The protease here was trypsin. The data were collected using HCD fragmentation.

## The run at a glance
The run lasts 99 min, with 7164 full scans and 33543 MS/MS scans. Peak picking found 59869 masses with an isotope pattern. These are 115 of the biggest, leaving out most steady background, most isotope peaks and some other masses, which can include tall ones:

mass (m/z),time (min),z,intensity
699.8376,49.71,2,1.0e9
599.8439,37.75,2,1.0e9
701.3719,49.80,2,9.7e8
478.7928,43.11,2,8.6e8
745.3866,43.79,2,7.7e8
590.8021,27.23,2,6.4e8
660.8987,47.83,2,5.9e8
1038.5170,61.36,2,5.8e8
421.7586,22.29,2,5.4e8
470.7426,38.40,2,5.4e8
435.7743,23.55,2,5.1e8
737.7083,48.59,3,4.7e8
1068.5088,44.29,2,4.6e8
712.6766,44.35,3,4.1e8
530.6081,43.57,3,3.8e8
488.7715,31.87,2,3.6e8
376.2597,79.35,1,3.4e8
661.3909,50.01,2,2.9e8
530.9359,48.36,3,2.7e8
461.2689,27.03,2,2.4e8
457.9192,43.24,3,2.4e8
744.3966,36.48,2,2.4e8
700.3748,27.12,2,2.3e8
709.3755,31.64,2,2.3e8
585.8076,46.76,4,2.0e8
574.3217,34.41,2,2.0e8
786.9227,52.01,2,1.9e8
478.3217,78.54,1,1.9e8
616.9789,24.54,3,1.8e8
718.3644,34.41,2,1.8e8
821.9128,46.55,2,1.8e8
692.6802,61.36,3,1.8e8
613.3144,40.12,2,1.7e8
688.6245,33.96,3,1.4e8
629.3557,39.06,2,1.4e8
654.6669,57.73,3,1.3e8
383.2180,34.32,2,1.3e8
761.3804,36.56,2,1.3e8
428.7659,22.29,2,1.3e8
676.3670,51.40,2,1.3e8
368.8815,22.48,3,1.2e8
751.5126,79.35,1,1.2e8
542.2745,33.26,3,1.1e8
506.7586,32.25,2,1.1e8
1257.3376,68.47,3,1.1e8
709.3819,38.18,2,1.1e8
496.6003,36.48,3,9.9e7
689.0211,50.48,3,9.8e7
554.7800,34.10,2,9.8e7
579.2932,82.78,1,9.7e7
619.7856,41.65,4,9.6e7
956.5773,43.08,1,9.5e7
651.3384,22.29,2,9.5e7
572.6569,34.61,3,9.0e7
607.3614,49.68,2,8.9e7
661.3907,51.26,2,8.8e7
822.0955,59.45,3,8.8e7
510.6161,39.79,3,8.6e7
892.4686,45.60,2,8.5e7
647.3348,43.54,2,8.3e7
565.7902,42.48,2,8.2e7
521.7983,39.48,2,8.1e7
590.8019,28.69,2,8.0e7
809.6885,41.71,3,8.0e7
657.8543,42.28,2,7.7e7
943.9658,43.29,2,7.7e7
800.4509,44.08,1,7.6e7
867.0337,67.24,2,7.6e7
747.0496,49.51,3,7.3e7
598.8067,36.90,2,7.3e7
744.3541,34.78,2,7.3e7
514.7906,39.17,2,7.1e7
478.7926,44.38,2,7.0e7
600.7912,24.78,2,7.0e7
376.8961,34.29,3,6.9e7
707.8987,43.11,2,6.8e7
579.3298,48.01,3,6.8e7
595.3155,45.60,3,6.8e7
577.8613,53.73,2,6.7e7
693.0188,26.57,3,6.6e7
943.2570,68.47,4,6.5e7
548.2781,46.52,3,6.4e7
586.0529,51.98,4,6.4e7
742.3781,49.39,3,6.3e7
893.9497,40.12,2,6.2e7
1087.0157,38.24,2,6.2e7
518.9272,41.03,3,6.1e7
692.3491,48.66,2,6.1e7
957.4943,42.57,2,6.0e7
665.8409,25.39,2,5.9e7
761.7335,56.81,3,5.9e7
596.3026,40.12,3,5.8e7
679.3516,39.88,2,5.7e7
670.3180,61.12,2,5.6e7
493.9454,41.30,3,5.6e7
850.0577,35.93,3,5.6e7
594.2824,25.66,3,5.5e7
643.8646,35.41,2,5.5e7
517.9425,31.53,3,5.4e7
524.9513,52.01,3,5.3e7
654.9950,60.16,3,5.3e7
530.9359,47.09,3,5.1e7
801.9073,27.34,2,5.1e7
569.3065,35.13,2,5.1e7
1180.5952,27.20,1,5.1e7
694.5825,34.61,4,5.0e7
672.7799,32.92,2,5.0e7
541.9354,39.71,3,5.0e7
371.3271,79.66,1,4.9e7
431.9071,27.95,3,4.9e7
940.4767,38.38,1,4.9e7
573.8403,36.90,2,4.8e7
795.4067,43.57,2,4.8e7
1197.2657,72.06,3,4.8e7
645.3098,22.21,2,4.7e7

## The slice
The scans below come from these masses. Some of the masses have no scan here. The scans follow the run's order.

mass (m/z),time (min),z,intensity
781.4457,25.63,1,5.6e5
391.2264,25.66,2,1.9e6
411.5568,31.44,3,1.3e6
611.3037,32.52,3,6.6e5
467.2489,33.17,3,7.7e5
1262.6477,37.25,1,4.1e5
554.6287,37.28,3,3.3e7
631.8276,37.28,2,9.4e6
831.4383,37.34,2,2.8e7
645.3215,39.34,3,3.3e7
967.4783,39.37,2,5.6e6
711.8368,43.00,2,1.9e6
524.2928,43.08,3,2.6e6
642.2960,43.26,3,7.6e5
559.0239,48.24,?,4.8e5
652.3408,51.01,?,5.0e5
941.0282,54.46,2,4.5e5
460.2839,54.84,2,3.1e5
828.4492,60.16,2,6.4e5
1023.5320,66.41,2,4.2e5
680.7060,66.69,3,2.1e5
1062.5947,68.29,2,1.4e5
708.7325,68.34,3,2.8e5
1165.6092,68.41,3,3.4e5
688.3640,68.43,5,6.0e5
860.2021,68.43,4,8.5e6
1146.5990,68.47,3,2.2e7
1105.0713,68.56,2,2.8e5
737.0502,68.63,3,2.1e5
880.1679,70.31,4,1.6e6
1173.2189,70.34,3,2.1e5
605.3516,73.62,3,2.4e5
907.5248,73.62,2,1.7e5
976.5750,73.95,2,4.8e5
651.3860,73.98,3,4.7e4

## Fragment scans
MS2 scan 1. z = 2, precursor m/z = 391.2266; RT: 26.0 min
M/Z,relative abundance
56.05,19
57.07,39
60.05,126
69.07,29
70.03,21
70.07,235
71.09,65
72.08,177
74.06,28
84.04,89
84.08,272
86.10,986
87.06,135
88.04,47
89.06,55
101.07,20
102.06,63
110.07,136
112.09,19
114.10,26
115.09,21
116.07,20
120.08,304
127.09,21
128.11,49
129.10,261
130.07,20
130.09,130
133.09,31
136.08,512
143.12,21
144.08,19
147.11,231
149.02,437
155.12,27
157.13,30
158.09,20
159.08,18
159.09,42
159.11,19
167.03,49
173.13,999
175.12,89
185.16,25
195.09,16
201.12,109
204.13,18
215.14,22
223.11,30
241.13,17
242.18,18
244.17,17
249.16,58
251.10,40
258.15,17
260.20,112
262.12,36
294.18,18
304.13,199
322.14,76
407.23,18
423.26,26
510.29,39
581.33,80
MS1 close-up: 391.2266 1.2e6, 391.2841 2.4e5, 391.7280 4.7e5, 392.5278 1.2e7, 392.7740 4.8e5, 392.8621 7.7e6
Call: SLASYIK
P(correct): 0.98
Labelled peaks: a1+ at 60.05; imm. K-NH3 at 84.08; imm. L/I at 86.10; y1-H2O+ at 129.10; y1-NH3+ at 130.09; imm. Y at 136.08; y1+ at 147.11; internal AS at 159.08; a2+ at 173.13; b2+ at 201.12; internal SY-CO at 223.11; y2-H2O+ at 242.18; a3+ at 244.17; internal SY at 251.10; y2+ at 260.20; internal ASY-H2O at 304.13; internal ASY at 322.14; y3+ at 423.26; y4+ at 510.29; y5+ at 581.33

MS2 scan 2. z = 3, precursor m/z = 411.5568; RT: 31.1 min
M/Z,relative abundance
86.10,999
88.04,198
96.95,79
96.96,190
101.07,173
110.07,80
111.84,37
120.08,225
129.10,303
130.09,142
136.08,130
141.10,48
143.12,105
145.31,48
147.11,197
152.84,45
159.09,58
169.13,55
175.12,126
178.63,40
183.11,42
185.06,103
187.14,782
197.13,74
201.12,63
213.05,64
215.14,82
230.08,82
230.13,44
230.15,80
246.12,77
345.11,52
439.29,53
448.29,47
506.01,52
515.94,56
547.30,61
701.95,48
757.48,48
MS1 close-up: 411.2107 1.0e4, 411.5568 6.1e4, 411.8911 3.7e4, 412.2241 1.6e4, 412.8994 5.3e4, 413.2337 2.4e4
Call: no reliable match

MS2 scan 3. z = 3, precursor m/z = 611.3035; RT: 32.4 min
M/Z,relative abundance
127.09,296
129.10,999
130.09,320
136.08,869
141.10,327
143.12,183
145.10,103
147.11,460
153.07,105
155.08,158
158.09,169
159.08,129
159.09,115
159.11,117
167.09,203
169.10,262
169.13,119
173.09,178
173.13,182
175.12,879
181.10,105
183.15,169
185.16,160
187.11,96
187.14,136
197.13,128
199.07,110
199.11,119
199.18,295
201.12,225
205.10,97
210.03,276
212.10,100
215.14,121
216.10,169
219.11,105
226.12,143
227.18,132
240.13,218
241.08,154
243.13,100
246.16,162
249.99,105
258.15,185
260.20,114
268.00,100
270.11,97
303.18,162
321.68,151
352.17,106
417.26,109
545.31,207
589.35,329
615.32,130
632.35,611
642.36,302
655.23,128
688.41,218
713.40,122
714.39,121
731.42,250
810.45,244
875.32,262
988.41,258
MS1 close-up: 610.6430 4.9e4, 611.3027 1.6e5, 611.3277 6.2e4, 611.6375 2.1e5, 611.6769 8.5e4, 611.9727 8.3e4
Call: SEGHEDYGLLVSQK(+43.01)AR
P(correct): 0.90
Labelled peaks: imm. Y at 136.08; y1-NH3+ at 158.09; y1+ at 175.12; b2-H2O+ at 199.07; y2+ at 246.16; y3+ at 417.26; y4+ at 545.31; y10++ at 589.35; y5-NH3+ at 615.32; y5+ at 632.35; b6+ at 655.23; y6-H2O+ at 713.40; y6-NH3+ at 714.39; y6+ at 731.42; b8+ at 875.32; b9+ at 988.41

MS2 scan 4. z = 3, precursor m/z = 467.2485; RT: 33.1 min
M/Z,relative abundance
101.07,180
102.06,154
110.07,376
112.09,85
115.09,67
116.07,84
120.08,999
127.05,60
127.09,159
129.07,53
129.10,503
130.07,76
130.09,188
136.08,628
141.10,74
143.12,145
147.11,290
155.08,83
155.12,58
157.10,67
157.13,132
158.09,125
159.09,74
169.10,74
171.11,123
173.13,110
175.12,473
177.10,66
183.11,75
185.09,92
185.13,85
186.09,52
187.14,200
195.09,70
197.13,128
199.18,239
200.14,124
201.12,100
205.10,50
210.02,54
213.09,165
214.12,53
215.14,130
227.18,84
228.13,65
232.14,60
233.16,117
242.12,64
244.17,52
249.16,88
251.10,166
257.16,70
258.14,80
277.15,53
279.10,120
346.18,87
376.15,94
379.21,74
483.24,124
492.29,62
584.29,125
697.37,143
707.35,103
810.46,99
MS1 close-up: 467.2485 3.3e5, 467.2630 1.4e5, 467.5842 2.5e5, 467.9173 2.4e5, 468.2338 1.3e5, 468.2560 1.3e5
Call: TPDYLLLTHNGR
P(correct): 0.99
Labelled peaks: imm. H at 110.07; imm. R-NH3 at 112.09; imm. Y at 136.08; y1-NH3+ at 158.09; a2+ at 171.11; y1+ at 175.12; y2+ at 232.14; y4++ at 242.12; y3+ at 346.18; internal PDY at 376.15; y4+ at 483.24; y5+ at 584.29; y6+ at 697.37; y7+ at 810.46

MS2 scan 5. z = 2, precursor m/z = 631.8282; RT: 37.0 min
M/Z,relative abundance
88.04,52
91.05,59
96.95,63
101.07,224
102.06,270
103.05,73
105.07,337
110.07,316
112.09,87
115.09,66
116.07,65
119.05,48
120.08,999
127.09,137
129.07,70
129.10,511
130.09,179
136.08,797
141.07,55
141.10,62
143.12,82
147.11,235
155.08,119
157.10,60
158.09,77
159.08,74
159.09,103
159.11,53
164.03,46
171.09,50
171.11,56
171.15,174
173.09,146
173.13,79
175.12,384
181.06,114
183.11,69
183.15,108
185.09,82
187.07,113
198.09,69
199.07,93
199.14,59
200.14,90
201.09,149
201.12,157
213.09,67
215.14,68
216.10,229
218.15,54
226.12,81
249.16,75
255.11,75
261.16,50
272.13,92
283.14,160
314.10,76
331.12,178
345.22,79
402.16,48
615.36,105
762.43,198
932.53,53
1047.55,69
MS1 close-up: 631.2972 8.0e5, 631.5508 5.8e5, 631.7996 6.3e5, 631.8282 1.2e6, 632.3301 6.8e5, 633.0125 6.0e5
Call: SQDAVFGLGVNR
P(correct): 0.99
Labelled peaks: imm. D at 88.04; imm. Q at 101.07; imm. R-NH3 at 112.09; imm. F at 120.08; y1-NH3+ at 158.09; y1+ at 175.12; b2-H2O+ at 198.09; b2-NH3+ at 199.07; b2+ at 216.10; y2-NH3+ at 272.13; b3-NH3+ at 314.10; b3+ at 331.12; b4+ at 402.16; y6+ at 615.36; y7+ at 762.43; y9+ at 932.53; y10+ at 1047.55

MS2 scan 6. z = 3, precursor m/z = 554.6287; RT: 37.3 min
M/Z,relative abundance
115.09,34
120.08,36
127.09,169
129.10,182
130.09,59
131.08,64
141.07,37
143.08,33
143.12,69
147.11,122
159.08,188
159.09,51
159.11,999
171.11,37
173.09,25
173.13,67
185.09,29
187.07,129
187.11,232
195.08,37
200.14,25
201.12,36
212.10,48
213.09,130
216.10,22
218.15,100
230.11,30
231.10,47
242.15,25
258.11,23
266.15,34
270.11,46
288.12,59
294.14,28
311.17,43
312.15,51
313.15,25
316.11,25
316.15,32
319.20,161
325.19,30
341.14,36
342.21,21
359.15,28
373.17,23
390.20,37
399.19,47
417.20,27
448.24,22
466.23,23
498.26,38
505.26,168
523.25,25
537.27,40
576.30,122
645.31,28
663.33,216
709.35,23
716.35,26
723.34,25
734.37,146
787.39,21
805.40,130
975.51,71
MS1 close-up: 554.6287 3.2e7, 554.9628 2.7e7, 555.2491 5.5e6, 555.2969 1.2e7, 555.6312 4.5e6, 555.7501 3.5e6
Call: SVETVK(+43.01)GLAASAGETAK
P(correct): 0.90
Labelled peaks: internal AA-CO at 115.09; y1-H2O+ at 129.10; y1-NH3+ at 130.09; internal AS-CO at 131.08; internal AS-H2O at 141.07; internal AA at 143.08; internal GL-CO at 143.12; y1+ at 147.11; internal AS at 159.08; a2+ at 159.11; internal GL at 171.11; internal TA at 173.09; internal GE at 187.07; b2+ at 187.11; y2-H2O+ at 200.14; y2-NH3+ at 201.12; internal AAS-H2O at 212.10; internal ET-H2O at 213.09; internal SAG at 216.10; y2+ at 218.15; internal AAS at 230.11; internal ET at 231.10; internal GLA at 242.15; internal AGE at 258.11; internal GET-H2O at 270.11; internal GET at 288.12; b3+ at 316.15; y3+ at 319.20; internal K(+43.01)GL at 342.21; internal AGET at 359.15; b4-H2O+ at 399.19; b4+ at 417.20; y4+ at 448.24; b5-H2O+ at 498.26; y5+ at 505.26; y6+ at 576.30; y7-H2O+ at 645.31; y7+ at 663.33; y8-H2O+ at 716.35; y8+ at 734.37; y9-H2O+ at 787.39; y9+ at 805.40; y11+ at 975.51

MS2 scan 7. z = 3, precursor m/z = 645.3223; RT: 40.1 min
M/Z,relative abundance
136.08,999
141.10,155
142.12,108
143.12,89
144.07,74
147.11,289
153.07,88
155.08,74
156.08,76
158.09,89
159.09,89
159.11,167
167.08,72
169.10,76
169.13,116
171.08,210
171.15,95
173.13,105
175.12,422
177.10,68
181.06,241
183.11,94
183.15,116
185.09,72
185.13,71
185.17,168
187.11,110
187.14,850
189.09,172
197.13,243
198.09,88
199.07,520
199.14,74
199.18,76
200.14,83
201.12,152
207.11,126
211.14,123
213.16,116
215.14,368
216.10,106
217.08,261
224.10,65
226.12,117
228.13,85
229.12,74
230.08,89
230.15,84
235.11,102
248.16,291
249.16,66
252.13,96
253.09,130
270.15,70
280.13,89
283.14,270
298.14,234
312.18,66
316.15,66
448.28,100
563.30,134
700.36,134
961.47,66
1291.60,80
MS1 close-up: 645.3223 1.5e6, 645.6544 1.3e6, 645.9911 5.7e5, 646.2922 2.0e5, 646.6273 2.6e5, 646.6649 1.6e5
Call: ESVLTLDNTNFHDTVTK
P(correct): 0.99
Labelled peaks: y1+ at 147.11; a2+ at 189.09; b2-H2O+ at 199.07; b2+ at 217.08; y2-H2O+ at 230.15; y2+ at 248.16; b3-H2O+ at 298.14; b3+ at 316.15; y4+ at 448.28; y5+ at 563.30; y6+ at 700.36; y8+ at 961.47; y11+ at 1291.60

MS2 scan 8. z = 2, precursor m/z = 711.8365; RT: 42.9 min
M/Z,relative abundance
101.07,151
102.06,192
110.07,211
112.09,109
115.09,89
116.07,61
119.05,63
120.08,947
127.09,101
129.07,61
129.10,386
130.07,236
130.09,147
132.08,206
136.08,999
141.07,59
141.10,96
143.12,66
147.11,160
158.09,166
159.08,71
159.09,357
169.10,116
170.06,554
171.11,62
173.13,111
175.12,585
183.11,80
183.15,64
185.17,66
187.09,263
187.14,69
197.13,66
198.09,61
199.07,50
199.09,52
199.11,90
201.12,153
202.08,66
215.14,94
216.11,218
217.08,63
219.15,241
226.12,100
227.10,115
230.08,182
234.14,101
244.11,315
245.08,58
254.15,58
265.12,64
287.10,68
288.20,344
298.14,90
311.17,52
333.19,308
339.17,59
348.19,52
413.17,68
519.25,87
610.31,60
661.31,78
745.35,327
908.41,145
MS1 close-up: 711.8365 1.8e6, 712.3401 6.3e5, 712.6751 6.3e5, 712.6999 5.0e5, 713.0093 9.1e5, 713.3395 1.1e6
Call: GWASLYPEADASR
P(correct): 0.95
Labelled peaks: imm. E at 102.06; imm. R-NH3 at 112.09; imm. Y at 136.08; y1-NH3+ at 158.09; imm. W at 159.09; y1+ at 175.12; a2+ at 216.11; b2+ at 244.11; internal PEA at 298.14; y3+ at 333.19; internal PEAD at 413.17; y5+ at 519.25; y7+ at 745.35; y8+ at 908.41

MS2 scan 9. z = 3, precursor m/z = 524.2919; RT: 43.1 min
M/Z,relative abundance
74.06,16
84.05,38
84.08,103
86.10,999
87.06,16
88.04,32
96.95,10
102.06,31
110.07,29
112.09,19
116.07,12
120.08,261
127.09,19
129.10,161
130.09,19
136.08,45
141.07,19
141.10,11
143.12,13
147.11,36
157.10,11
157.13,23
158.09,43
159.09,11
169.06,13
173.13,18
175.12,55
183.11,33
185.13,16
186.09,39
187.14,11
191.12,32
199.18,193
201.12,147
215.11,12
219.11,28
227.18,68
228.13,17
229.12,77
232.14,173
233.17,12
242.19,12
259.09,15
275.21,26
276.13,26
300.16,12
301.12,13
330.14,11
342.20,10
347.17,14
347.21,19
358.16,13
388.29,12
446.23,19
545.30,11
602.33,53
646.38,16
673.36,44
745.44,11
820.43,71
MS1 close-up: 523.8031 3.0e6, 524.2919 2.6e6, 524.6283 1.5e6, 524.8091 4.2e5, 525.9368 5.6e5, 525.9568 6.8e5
Call: IDIANADLVEEIKK
P(correct): 0.90
Labelled peaks: y1++ at 74.06; imm. E-H2O at 84.05; imm. K-NH3 at 84.08; imm. L/I at 86.10; imm. N at 87.06; imm. D at 88.04; imm. E at 102.06; y1-H2O+ at 129.10; y1-NH3+ at 130.09; y1+ at 147.11; internal IA-CO at 157.13; internal AN-CO at 158.09; internal IA at 185.13; internal AN at 186.09; a2+ at 201.12; b2+ at 229.12; internal IK at 242.19; internal EE at 259.09; y2+ at 275.21; internal NAD at 301.12; b3+ at 342.20; internal VEE at 358.16; y3+ at 388.29; y5+ at 646.38; y6+ at 745.44
Probably co-isolated: LLFAGVVDGR (2+), giving y1+ at 175.12; b2+ at 227.18; y2+ at 232.14; y3+ at 347.17; y4+ at 446.23; y5+ at 545.30; y6+ at 602.33; y7+ at 673.36; y8+ at 820.43

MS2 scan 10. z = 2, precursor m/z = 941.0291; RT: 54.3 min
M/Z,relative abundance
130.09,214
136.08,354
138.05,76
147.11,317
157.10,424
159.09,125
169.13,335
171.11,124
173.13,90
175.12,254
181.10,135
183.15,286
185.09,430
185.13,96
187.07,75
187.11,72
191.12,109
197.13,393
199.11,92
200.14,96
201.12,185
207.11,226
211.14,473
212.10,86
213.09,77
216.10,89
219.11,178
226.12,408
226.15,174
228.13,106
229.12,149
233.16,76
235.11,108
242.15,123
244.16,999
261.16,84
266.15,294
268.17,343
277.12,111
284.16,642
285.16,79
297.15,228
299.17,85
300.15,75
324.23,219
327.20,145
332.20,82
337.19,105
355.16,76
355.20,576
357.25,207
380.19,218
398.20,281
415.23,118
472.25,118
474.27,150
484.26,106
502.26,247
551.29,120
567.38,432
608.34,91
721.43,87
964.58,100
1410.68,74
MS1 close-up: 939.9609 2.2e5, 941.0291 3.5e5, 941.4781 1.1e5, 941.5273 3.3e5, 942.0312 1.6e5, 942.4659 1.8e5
Call: SPVAFLQSSPQATPILPK
P(correct): 0.99
Labelled peaks: y1-NH3+ at 130.09; y1+ at 147.11; a2+ at 157.10; b2+ at 185.09; y2-H2O+ at 226.15; y2+ at 244.16; b3-H2O+ at 266.15; internal PVA at 268.17; b3+ at 284.16; internal PQA at 297.15; internal PIL at 324.23; a4+ at 327.20; internal AFL at 332.20; b4-H2O+ at 337.19; b4+ at 355.20; y3+ at 357.25; internal PQAT at 398.20; internal PVAF at 415.23; a5+ at 474.27; b5-H2O+ at 484.26; b5+ at 502.26; y5+ at 567.38; internal PQATPI at 608.34; y9+ at 964.58

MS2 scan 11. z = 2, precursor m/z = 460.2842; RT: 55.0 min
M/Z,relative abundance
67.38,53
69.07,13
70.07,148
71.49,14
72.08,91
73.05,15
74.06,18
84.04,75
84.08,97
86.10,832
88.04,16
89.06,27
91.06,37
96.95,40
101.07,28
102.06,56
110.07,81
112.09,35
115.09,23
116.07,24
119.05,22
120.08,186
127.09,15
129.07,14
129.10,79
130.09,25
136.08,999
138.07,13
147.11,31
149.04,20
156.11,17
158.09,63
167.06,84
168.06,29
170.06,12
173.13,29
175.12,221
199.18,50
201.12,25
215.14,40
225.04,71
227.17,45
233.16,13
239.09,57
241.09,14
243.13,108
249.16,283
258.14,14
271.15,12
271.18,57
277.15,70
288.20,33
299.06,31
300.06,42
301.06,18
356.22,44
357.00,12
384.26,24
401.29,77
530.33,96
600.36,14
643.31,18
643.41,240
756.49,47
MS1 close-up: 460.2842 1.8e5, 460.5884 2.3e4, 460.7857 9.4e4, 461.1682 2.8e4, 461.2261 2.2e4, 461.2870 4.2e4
Call: YLLELLR
P(correct): 0.95
Labelled peaks: imm. E-H2O at 84.04; imm. L/I at 86.10; imm. E at 102.06; imm. R-NH3 at 112.09; imm. Y at 136.08; y1-NH3+ at 158.09; y1+ at 175.12; internal LL-CO at 199.18; internal LE-CO at 215.14; internal LL at 227.17; internal LE at 243.13; a2+ at 249.16; y2-NH3+ at 271.18; b2+ at 277.15; y2+ at 288.20; internal LLE at 356.22; y3-NH3+ at 384.26; y3+ at 401.29; y4+ at 530.33; y5+ at 643.41; y6+ at 756.49

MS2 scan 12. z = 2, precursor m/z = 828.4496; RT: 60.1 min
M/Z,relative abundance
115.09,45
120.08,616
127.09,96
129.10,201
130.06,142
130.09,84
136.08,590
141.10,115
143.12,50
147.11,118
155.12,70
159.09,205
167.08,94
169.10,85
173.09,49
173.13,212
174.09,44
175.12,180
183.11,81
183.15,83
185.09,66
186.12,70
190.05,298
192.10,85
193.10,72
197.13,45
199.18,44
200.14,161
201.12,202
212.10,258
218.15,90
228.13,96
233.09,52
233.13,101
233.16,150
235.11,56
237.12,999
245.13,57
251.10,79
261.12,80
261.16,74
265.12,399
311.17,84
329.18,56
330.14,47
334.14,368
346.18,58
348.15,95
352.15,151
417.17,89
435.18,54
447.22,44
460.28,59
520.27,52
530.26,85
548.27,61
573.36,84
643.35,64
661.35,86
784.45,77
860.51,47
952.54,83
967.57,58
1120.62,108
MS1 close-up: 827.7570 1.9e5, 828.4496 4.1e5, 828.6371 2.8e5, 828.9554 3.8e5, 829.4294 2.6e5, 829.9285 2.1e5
Call: TYSIAPYSSILLEAK
P(correct): 0.99
Labelled peaks: y1-H2O+ at 129.10; y1-NH3+ at 130.09; imm. Y at 136.08; y1+ at 147.11; y2-H2O+ at 200.14; y2-NH3+ at 201.12; y2+ at 218.15; a2+ at 237.12; b2+ at 265.12; y3-H2O+ at 329.18; internal PYS-H2O at 330.14; b3-H2O+ at 334.14; internal PYS at 348.15; b3+ at 352.15; internal PYSS at 435.18; b4-H2O+ at 447.22; y4+ at 460.28; internal PYSSI at 548.27; y5+ at 573.36; internal PYSSIL at 661.35; y8+ at 860.51; y10+ at 1120.62

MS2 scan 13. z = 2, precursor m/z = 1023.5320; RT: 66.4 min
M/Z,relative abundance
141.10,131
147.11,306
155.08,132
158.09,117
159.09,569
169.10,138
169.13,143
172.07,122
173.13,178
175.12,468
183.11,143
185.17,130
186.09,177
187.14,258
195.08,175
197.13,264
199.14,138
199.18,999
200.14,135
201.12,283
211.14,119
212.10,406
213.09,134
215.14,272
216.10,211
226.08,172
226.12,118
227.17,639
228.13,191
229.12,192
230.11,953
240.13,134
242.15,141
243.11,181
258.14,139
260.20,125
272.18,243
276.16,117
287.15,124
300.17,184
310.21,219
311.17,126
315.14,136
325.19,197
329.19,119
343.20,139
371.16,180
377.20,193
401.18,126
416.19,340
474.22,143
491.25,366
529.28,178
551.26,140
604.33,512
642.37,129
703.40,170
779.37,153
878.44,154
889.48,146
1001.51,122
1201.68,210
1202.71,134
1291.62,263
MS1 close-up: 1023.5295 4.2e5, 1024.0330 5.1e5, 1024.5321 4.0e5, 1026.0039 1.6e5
Call: IITQWIGTEDWVLNTEK
P(correct): 0.99
Labelled peaks: y1+ at 147.11; imm. W at 159.09; a2+ at 199.18; b2+ at 227.17; y2-H2O+ at 258.14; y2+ at 276.16; b3-H2O+ at 310.21; internal LNT-H2O at 311.17; internal ITQ-H2O at 325.19; internal LNT at 329.19; internal ITQ at 343.20; y3+ at 377.20; internal DWV at 401.18; internal TQW at 416.19; y4-NH3+ at 474.22; y4+ at 491.25; y5+ at 604.33; y6+ at 703.40; y7+ at 889.48; y11+ at 1291.62

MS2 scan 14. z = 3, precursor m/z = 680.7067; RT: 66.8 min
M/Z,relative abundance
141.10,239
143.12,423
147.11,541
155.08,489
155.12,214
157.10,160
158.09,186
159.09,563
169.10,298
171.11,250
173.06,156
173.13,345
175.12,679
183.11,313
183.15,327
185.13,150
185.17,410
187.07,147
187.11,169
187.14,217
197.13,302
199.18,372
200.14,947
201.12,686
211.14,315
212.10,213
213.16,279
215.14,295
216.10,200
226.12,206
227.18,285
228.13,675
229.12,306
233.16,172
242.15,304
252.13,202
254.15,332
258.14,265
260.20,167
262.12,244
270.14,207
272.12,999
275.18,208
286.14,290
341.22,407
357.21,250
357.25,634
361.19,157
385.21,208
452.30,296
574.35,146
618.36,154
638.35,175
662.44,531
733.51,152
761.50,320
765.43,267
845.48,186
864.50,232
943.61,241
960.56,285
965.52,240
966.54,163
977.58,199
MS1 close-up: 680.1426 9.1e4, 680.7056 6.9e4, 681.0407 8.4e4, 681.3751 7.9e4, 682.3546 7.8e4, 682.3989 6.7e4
Call: NIIIQQLDDAAGDVSGLAVK
P(correct): 0.90
Labelled peaks: y1+ at 147.11; a2+ at 200.14; b2+ at 228.13; b3+ at 341.22; y6+ at 574.35; y9+ at 845.48
Probably co-isolated: VGDILVFNFPLK (2+), giving b2+ at 157.10; y2+ at 260.20; b3+ at 272.12; y3+ at 357.25; b4+ at 385.21; y5+ at 618.36; y6+ at 765.43; y7+ at 864.50; y8+ at 977.58

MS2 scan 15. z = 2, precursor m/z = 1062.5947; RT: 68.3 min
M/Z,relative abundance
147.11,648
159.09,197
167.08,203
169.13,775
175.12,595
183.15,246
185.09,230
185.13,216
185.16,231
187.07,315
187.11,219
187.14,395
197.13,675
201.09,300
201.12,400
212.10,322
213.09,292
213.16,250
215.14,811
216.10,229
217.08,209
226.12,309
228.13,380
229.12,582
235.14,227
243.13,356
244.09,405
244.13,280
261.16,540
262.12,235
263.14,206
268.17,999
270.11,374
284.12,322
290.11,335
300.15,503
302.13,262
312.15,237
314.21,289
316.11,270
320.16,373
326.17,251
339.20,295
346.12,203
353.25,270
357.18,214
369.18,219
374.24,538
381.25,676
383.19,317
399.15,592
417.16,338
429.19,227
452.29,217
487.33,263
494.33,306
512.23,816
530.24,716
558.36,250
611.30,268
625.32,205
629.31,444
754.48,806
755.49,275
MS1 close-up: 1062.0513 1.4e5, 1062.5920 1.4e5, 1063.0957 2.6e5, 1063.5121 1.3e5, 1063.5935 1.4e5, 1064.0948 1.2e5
Call: IDAETLVVSEELAPVAILNK
P(correct): 0.98
Labelled peaks: y1+ at 147.11; a2+ at 201.12; b2+ at 229.12; y2-NH3+ at 244.13; y2+ at 261.16; internal APV at 268.17; internal AET-H2O at 284.12; b3+ at 300.15; internal AET at 302.13; internal TLV at 314.21; internal DAE at 316.11; internal APVA at 339.20; internal SEE at 346.12; y3+ at 374.24; internal LAPV at 381.25; internal DAET at 417.16; b4+ at 429.19; y4+ at 487.33; internal PVAIL at 494.33; b5-H2O+ at 512.23; b5+ at 530.24; y5+ at 558.36; b6-H2O+ at 625.32; y7+ at 754.48

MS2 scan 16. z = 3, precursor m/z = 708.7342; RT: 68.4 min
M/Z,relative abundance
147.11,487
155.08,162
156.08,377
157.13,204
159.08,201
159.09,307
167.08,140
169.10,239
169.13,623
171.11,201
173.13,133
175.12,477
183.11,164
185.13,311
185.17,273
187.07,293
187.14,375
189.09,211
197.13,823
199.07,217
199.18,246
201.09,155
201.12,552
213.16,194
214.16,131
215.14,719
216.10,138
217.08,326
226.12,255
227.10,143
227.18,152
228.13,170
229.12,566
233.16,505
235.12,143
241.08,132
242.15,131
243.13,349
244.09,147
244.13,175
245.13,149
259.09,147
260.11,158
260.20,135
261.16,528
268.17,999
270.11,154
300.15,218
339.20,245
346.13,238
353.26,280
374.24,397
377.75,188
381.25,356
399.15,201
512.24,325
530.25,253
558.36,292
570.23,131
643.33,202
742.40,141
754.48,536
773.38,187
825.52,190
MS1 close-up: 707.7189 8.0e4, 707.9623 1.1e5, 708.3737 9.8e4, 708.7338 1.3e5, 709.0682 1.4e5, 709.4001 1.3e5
Same neutral mass as scan 15, at another charge and at about the same time. Recurring here: that scan's b2+, b3+, b5+, y1+, y2+, y3+, y5+ and y7+.
Call: IDAETLVVSEELAPVAILNK
P(correct): 0.99
Labelled peaks: y1+ at 147.11; a2+ at 201.12; b2+ at 229.12; y2-NH3+ at 244.13; y2+ at 261.16; internal APV at 268.17; b3+ at 300.15; internal APVA at 339.20; internal SEE at 346.13; y3+ at 374.24; y7++ at 377.75; internal LAPV at 381.25; b5-H2O+ at 512.24; b5+ at 530.25; y5+ at 558.36; b6+ at 643.33; b7+ at 742.40; y7+ at 754.48; y8+ at 825.52

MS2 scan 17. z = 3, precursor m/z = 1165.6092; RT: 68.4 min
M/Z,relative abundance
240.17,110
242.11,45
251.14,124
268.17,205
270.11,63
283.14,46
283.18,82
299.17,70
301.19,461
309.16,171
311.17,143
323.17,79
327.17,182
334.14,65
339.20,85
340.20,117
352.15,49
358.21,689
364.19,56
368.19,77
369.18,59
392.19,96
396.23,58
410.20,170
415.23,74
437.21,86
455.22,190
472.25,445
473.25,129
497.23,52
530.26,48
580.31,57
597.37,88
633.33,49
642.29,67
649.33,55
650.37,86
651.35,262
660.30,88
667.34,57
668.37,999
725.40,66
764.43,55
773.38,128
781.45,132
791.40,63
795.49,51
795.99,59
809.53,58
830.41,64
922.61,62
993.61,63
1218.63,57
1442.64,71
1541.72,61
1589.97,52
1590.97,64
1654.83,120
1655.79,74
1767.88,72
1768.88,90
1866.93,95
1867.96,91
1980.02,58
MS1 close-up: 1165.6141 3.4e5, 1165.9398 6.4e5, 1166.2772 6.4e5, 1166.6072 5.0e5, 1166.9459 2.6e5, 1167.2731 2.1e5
Call: (+57.02)-LPAGTTSYLVNQDDEEDLRLVDLVIPVNGPGK
P(correct): 0.35
Labelled peaks: a2+ at 240.17; b2+ at 268.17; y3-H2O+ at 283.18; y3+ at 301.19; internal PVN at 311.17; internal PAGT at 327.17; internal TSY-H2O at 334.14; b3+ at 339.20; y4-H2O+ at 340.20; internal TSY at 352.15; y4+ at 358.21; internal SYL at 364.19; internal PVNG at 368.19; b4+ at 396.23; y5-NH3+ at 455.22; y5+ at 472.25; b6-H2O+ at 580.31; y7-NH3+ at 651.35; b7-H2O+ at 667.34; y7+ at 668.37; y8-NH3+ at 764.43; y8+ at 781.45; y15++ at 795.49; y15++ isotope at 795.99; b8-H2O+ at 830.41; y10+ at 993.61; y15+ at 1589.97; y15+ isotope at 1590.97

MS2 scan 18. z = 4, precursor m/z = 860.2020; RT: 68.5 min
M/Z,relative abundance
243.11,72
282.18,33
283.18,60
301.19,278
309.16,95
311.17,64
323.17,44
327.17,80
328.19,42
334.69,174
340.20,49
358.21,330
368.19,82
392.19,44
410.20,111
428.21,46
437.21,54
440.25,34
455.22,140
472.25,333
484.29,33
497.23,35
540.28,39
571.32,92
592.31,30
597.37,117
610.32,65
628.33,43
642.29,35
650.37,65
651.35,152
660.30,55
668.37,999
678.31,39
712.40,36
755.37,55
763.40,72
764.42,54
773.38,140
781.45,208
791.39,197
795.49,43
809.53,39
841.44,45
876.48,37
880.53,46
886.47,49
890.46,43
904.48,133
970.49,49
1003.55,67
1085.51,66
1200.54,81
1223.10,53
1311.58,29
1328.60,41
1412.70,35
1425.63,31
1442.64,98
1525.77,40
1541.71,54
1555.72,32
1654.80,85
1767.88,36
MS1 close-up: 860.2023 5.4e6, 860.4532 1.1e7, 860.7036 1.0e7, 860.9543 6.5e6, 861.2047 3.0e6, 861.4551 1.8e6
Call: LPAGTTSYLVNQDDEEDLRLVDLVIPVNGPGK
P(correct): 0.90
Labelled peaks: internal NQ at 243.11; b3+ at 282.18; y3-H2O+ at 283.18; y3+ at 301.19; internal PVN at 311.17; internal PAGT at 327.17; internal LVD at 328.19; y7++ at 334.69; y4-H2O+ at 340.20; y4+ at 358.21; internal PVNG at 368.19; internal PAGTT at 428.21; b5+ at 440.25; y5-NH3+ at 455.22; y5+ at 472.25; internal RLVD at 484.29; y6+ at 571.32; b7-H2O+ at 610.32; b7+ at 628.33; y7-NH3+ at 651.35; y7+ at 668.37; a8+ at 763.40; b8-H2O+ at 773.38; y8+ at 781.45; b8+ at 791.39; y15++ at 795.49; a9+ at 876.48; y9+ at 880.53; b9-H2O+ at 886.47; b9+ at 904.48; b10+ at 1003.55; b22++ at 1223.10

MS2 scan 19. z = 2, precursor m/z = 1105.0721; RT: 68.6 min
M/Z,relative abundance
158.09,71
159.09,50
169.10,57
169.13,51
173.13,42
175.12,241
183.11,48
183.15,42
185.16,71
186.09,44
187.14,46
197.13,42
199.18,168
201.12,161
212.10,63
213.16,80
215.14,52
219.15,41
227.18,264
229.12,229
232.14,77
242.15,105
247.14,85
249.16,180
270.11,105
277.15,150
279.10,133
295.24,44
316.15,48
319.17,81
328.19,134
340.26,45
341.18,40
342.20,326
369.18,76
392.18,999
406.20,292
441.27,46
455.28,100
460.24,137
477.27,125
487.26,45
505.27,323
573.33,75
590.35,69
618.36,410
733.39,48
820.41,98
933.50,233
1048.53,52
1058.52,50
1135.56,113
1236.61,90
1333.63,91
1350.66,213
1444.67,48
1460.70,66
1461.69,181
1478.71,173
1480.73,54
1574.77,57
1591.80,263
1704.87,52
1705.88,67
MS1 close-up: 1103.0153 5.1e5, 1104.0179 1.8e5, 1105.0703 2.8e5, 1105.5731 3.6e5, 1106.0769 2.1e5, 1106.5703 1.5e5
Call: LYDLLLQNTSDLSDLVSSGR
P(correct): 0.99
Labelled peaks: y1-NH3+ at 158.09; internal LS-CO at 173.13; y1+ at 175.12; internal LS-H2O at 183.11; internal LV-CO at 185.16; internal LL-CO at 199.18; internal LS at 201.12; internal LV at 213.16; internal LL at 227.18; internal DL at 229.12; y2+ at 232.14; internal LQ at 242.15; a2+ at 249.16; b2+ at 277.15; internal YD at 279.10; internal SDL at 316.15; y3+ at 319.17; internal DLV at 328.19; internal LLL at 340.26; internal DLL at 342.20; b3+ at 392.18; y4+ at 406.20; internal DLLL at 455.28; a4+ at 477.27; b4-H2O+ at 487.26; b4+ at 505.27; a5+ at 590.35; b5+ at 618.36; y7+ at 733.39; y8+ at 820.41; y9+ at 933.50; y10+ at 1048.53; y11+ at 1135.56; y12+ at 1236.61; y13-NH3+ at 1333.63; y13+ at 1350.66; y14-H2O+ at 1460.70; y14-NH3+ at 1461.69; y14+ at 1478.71; b14-NH3+ at 1574.77; b14+ at 1591.80; b15+ at 1704.87; b15+ isotope at 1705.88

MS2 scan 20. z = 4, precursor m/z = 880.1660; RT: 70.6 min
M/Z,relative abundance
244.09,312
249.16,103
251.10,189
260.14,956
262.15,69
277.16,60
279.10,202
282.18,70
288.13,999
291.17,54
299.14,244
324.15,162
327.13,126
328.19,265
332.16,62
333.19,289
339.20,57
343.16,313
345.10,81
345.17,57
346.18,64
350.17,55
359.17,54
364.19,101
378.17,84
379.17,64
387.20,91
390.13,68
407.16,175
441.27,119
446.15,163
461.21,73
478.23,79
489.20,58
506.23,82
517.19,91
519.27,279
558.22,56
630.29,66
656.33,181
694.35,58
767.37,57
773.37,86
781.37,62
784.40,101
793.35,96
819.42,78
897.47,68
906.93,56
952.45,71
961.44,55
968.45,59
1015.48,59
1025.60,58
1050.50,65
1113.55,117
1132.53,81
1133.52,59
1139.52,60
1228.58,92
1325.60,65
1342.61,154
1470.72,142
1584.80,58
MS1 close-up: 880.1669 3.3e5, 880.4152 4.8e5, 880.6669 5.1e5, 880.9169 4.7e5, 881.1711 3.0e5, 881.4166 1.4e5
Call: TWVQDYVSLYYATDNDIKNDSELQHWWK
P(correct): 0.99
Labelled peaks: internal QD at 244.09; internal LY-CO at 249.16; internal DY-CO at 251.10; y3++ at 260.14; internal LY at 277.16; internal DY at 279.10; b2+ at 288.13; internal YY-CO at 299.14; internal HW at 324.15; internal YY at 327.13; internal YVS-H2O at 332.16; y2+ at 333.19; internal VQD at 343.16; internal DND at 345.10; internal SLY-H2O at 346.18; internal YVS at 350.17; internal SLY at 364.19; b3+ at 387.20; internal QDY at 407.16; internal TDND at 446.15; internal VQDY at 506.23; y3+ at 519.27; b5+ at 630.29; y4+ at 656.33; y5-NH3+ at 767.37; y5+ at 784.40; b6+ at 793.35; y6+ at 897.47; y14++ at 906.93; b8-H2O+ at 961.44; y17++ at 1050.50; y8+ at 1113.55; y27+++ at 1139.52; y9+ at 1228.58; y10-NH3+ at 1325.60; y10+ at 1342.61; y11+ at 1470.72

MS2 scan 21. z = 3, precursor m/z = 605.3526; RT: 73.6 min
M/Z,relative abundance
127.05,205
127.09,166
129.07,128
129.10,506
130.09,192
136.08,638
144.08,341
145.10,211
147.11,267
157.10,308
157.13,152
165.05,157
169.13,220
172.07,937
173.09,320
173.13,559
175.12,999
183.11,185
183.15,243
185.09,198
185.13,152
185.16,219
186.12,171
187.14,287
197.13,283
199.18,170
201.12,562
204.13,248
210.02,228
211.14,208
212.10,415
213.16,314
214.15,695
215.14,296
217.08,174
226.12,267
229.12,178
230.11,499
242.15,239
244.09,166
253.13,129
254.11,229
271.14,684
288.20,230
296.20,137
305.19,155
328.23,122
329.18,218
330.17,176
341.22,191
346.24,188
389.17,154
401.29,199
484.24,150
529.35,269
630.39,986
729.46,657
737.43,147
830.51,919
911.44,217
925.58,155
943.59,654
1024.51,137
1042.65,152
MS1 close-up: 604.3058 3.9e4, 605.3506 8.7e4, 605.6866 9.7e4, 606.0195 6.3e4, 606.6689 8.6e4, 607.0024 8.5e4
Call: NGVTATDLVLTVTQILR
P(correct): 0.99
Labelled peaks: a2+ at 144.08; b2+ at 172.07; y1+ at 175.12; b3-H2O+ at 253.13; b3-NH3+ at 254.11; b3+ at 271.14; y2+ at 288.20; internal VTQ at 329.18; internal TDL at 330.17; internal TATD at 389.17; y3+ at 401.29; y4+ at 529.35; y5+ at 630.39; y6+ at 729.46; y7+ at 830.51; y8-H2O+ at 925.58; y8+ at 943.59

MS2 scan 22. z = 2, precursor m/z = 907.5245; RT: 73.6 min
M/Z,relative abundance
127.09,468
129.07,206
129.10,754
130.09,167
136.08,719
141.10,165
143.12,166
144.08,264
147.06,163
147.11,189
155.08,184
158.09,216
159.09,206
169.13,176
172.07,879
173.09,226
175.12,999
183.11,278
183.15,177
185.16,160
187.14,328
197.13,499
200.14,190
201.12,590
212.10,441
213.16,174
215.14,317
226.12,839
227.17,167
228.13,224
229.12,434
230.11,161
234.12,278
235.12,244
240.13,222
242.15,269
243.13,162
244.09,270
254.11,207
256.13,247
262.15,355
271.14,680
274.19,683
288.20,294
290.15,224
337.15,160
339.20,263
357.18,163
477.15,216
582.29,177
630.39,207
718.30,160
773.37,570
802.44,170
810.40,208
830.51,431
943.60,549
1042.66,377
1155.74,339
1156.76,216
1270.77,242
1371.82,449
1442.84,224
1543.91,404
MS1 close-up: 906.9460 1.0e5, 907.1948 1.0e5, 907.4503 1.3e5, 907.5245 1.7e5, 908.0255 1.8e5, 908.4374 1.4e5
Same neutral mass as scan 21, in a different charge state and at about the same time. Recurring here: scan 21's b2+, b3+, y1+, y2+, y5+, y7+ and y8+.
Call: NGVTATDLVLTVTQILR
P(correct): 0.99
Labelled peaks: a2+ at 144.08; y1-NH3+ at 158.09; b2+ at 172.07; y1+ at 175.12; b3-NH3+ at 254.11; b3+ at 271.14; y2+ at 288.20; y5+ at 630.39; y7+ at 830.51; y8+ at 943.60; y9+ at 1042.66; y10+ at 1155.74; y11+ at 1270.77; y12+ at 1371.82; y13+ at 1442.84; y14+ at 1543.91

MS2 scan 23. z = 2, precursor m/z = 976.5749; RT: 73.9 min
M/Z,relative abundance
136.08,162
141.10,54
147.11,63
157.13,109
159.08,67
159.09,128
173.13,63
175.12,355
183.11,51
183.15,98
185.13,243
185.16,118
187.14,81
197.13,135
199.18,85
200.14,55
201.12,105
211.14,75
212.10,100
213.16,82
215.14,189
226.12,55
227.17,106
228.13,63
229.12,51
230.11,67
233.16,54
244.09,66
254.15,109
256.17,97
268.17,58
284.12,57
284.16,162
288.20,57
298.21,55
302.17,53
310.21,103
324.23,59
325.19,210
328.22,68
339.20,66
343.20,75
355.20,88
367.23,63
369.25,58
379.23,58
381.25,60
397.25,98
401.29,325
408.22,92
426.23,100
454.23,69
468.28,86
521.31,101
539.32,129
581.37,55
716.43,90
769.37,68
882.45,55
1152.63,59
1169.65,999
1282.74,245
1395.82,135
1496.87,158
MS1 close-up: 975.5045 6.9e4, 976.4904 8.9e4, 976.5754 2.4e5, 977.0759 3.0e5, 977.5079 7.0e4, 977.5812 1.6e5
Call: LAASLTLLPLNELSDLIR
P(correct): 0.99
Labelled peaks: a2+ at 157.13; internal AS at 159.08; internal SL-CO at 173.13; y1+ at 175.12; internal SL-H2O at 183.11; internal LP-CO at 183.15; b2+ at 185.13; internal LT-CO at 187.14; internal LT-H2O at 197.13; internal LL-CO at 199.18; internal LN-CO at 200.14; internal SL at 201.12; internal LP at 211.14; internal AAS-H2O at 212.10; internal LT at 215.14; internal LL at 227.17; internal LN at 228.13; internal DL at 229.12; internal AAS at 230.11; internal NE at 244.09; b3+ at 256.17; internal SLT-H2O at 284.16; y2+ at 288.20; internal SLT at 302.17; internal LLP at 324.23; b4-H2O+ at 325.19; b4+ at 343.20; y3+ at 401.29; internal PLNE at 454.23; b6-H2O+ at 539.32; y6+ at 716.43; y10-NH3+ at 1152.63; y10+ at 1169.65; y11+ at 1282.74; y12+ at 1395.82; y13+ at 1496.87

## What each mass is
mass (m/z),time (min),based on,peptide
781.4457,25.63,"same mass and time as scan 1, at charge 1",SLASYIK
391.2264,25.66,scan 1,SLASYIK
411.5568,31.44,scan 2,not assigned
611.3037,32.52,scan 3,SEGHEDYGLLVSQK(+43.01)AR
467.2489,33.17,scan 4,TPDYLLLTHNGR
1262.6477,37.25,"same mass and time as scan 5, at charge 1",SQDAVFGLGVNR
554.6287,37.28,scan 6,SVETVK(+43.01)GLAASAGETAK
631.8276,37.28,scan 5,SQDAVFGLGVNR
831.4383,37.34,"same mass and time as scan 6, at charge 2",SVETVK(+43.01)GLAASAGETAK
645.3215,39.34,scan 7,ESVLTLDNTNFHDTVTK
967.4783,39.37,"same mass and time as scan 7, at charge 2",ESVLTLDNTNFHDTVTK
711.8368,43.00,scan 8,GWASLYPEADASR
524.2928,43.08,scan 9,IDIANADLVEEIKK
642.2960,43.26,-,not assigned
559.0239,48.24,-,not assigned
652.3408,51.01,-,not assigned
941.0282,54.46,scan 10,SPVAFLQSSPQATPILPK
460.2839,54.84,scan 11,YLLELLR
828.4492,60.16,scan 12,TYSIAPYSSILLEAK
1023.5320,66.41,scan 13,IITQWIGTEDWVLNTEK
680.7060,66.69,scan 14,NIIIQQLDDAAGDVSGLAVK
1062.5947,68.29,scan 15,IDAETLVVSEELAPVAILNK
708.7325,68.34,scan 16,IDAETLVVSEELAPVAILNK
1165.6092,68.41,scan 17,(+57.02)-LPAGTTSYLVNQDDEEDLRLVDLVIPVNGPGK (only a guess)
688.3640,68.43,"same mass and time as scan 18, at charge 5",LPAGTTSYLVNQDDEEDLRLVDLVIPVNGPGK
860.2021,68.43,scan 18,LPAGTTSYLVNQDDEEDLRLVDLVIPVNGPGK
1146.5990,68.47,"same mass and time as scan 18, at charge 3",LPAGTTSYLVNQDDEEDLRLVDLVIPVNGPGK
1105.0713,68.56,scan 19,LYDLLLQNTSDLSDLVSSGR
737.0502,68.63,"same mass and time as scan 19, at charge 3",LYDLLLQNTSDLSDLVSSGR
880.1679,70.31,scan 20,TWVQDYVSLYYATDNDIKNDSELQHWWK
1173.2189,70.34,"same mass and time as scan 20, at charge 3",TWVQDYVSLYYATDNDIKNDSELQHWWK
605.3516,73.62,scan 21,NGVTATDLVLTVTQILR
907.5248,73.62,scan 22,NGVTATDLVLTVTQILR
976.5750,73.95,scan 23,LAASLTLLPLNELSDLIR
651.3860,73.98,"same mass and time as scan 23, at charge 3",LAASLTLLPLNELSDLIR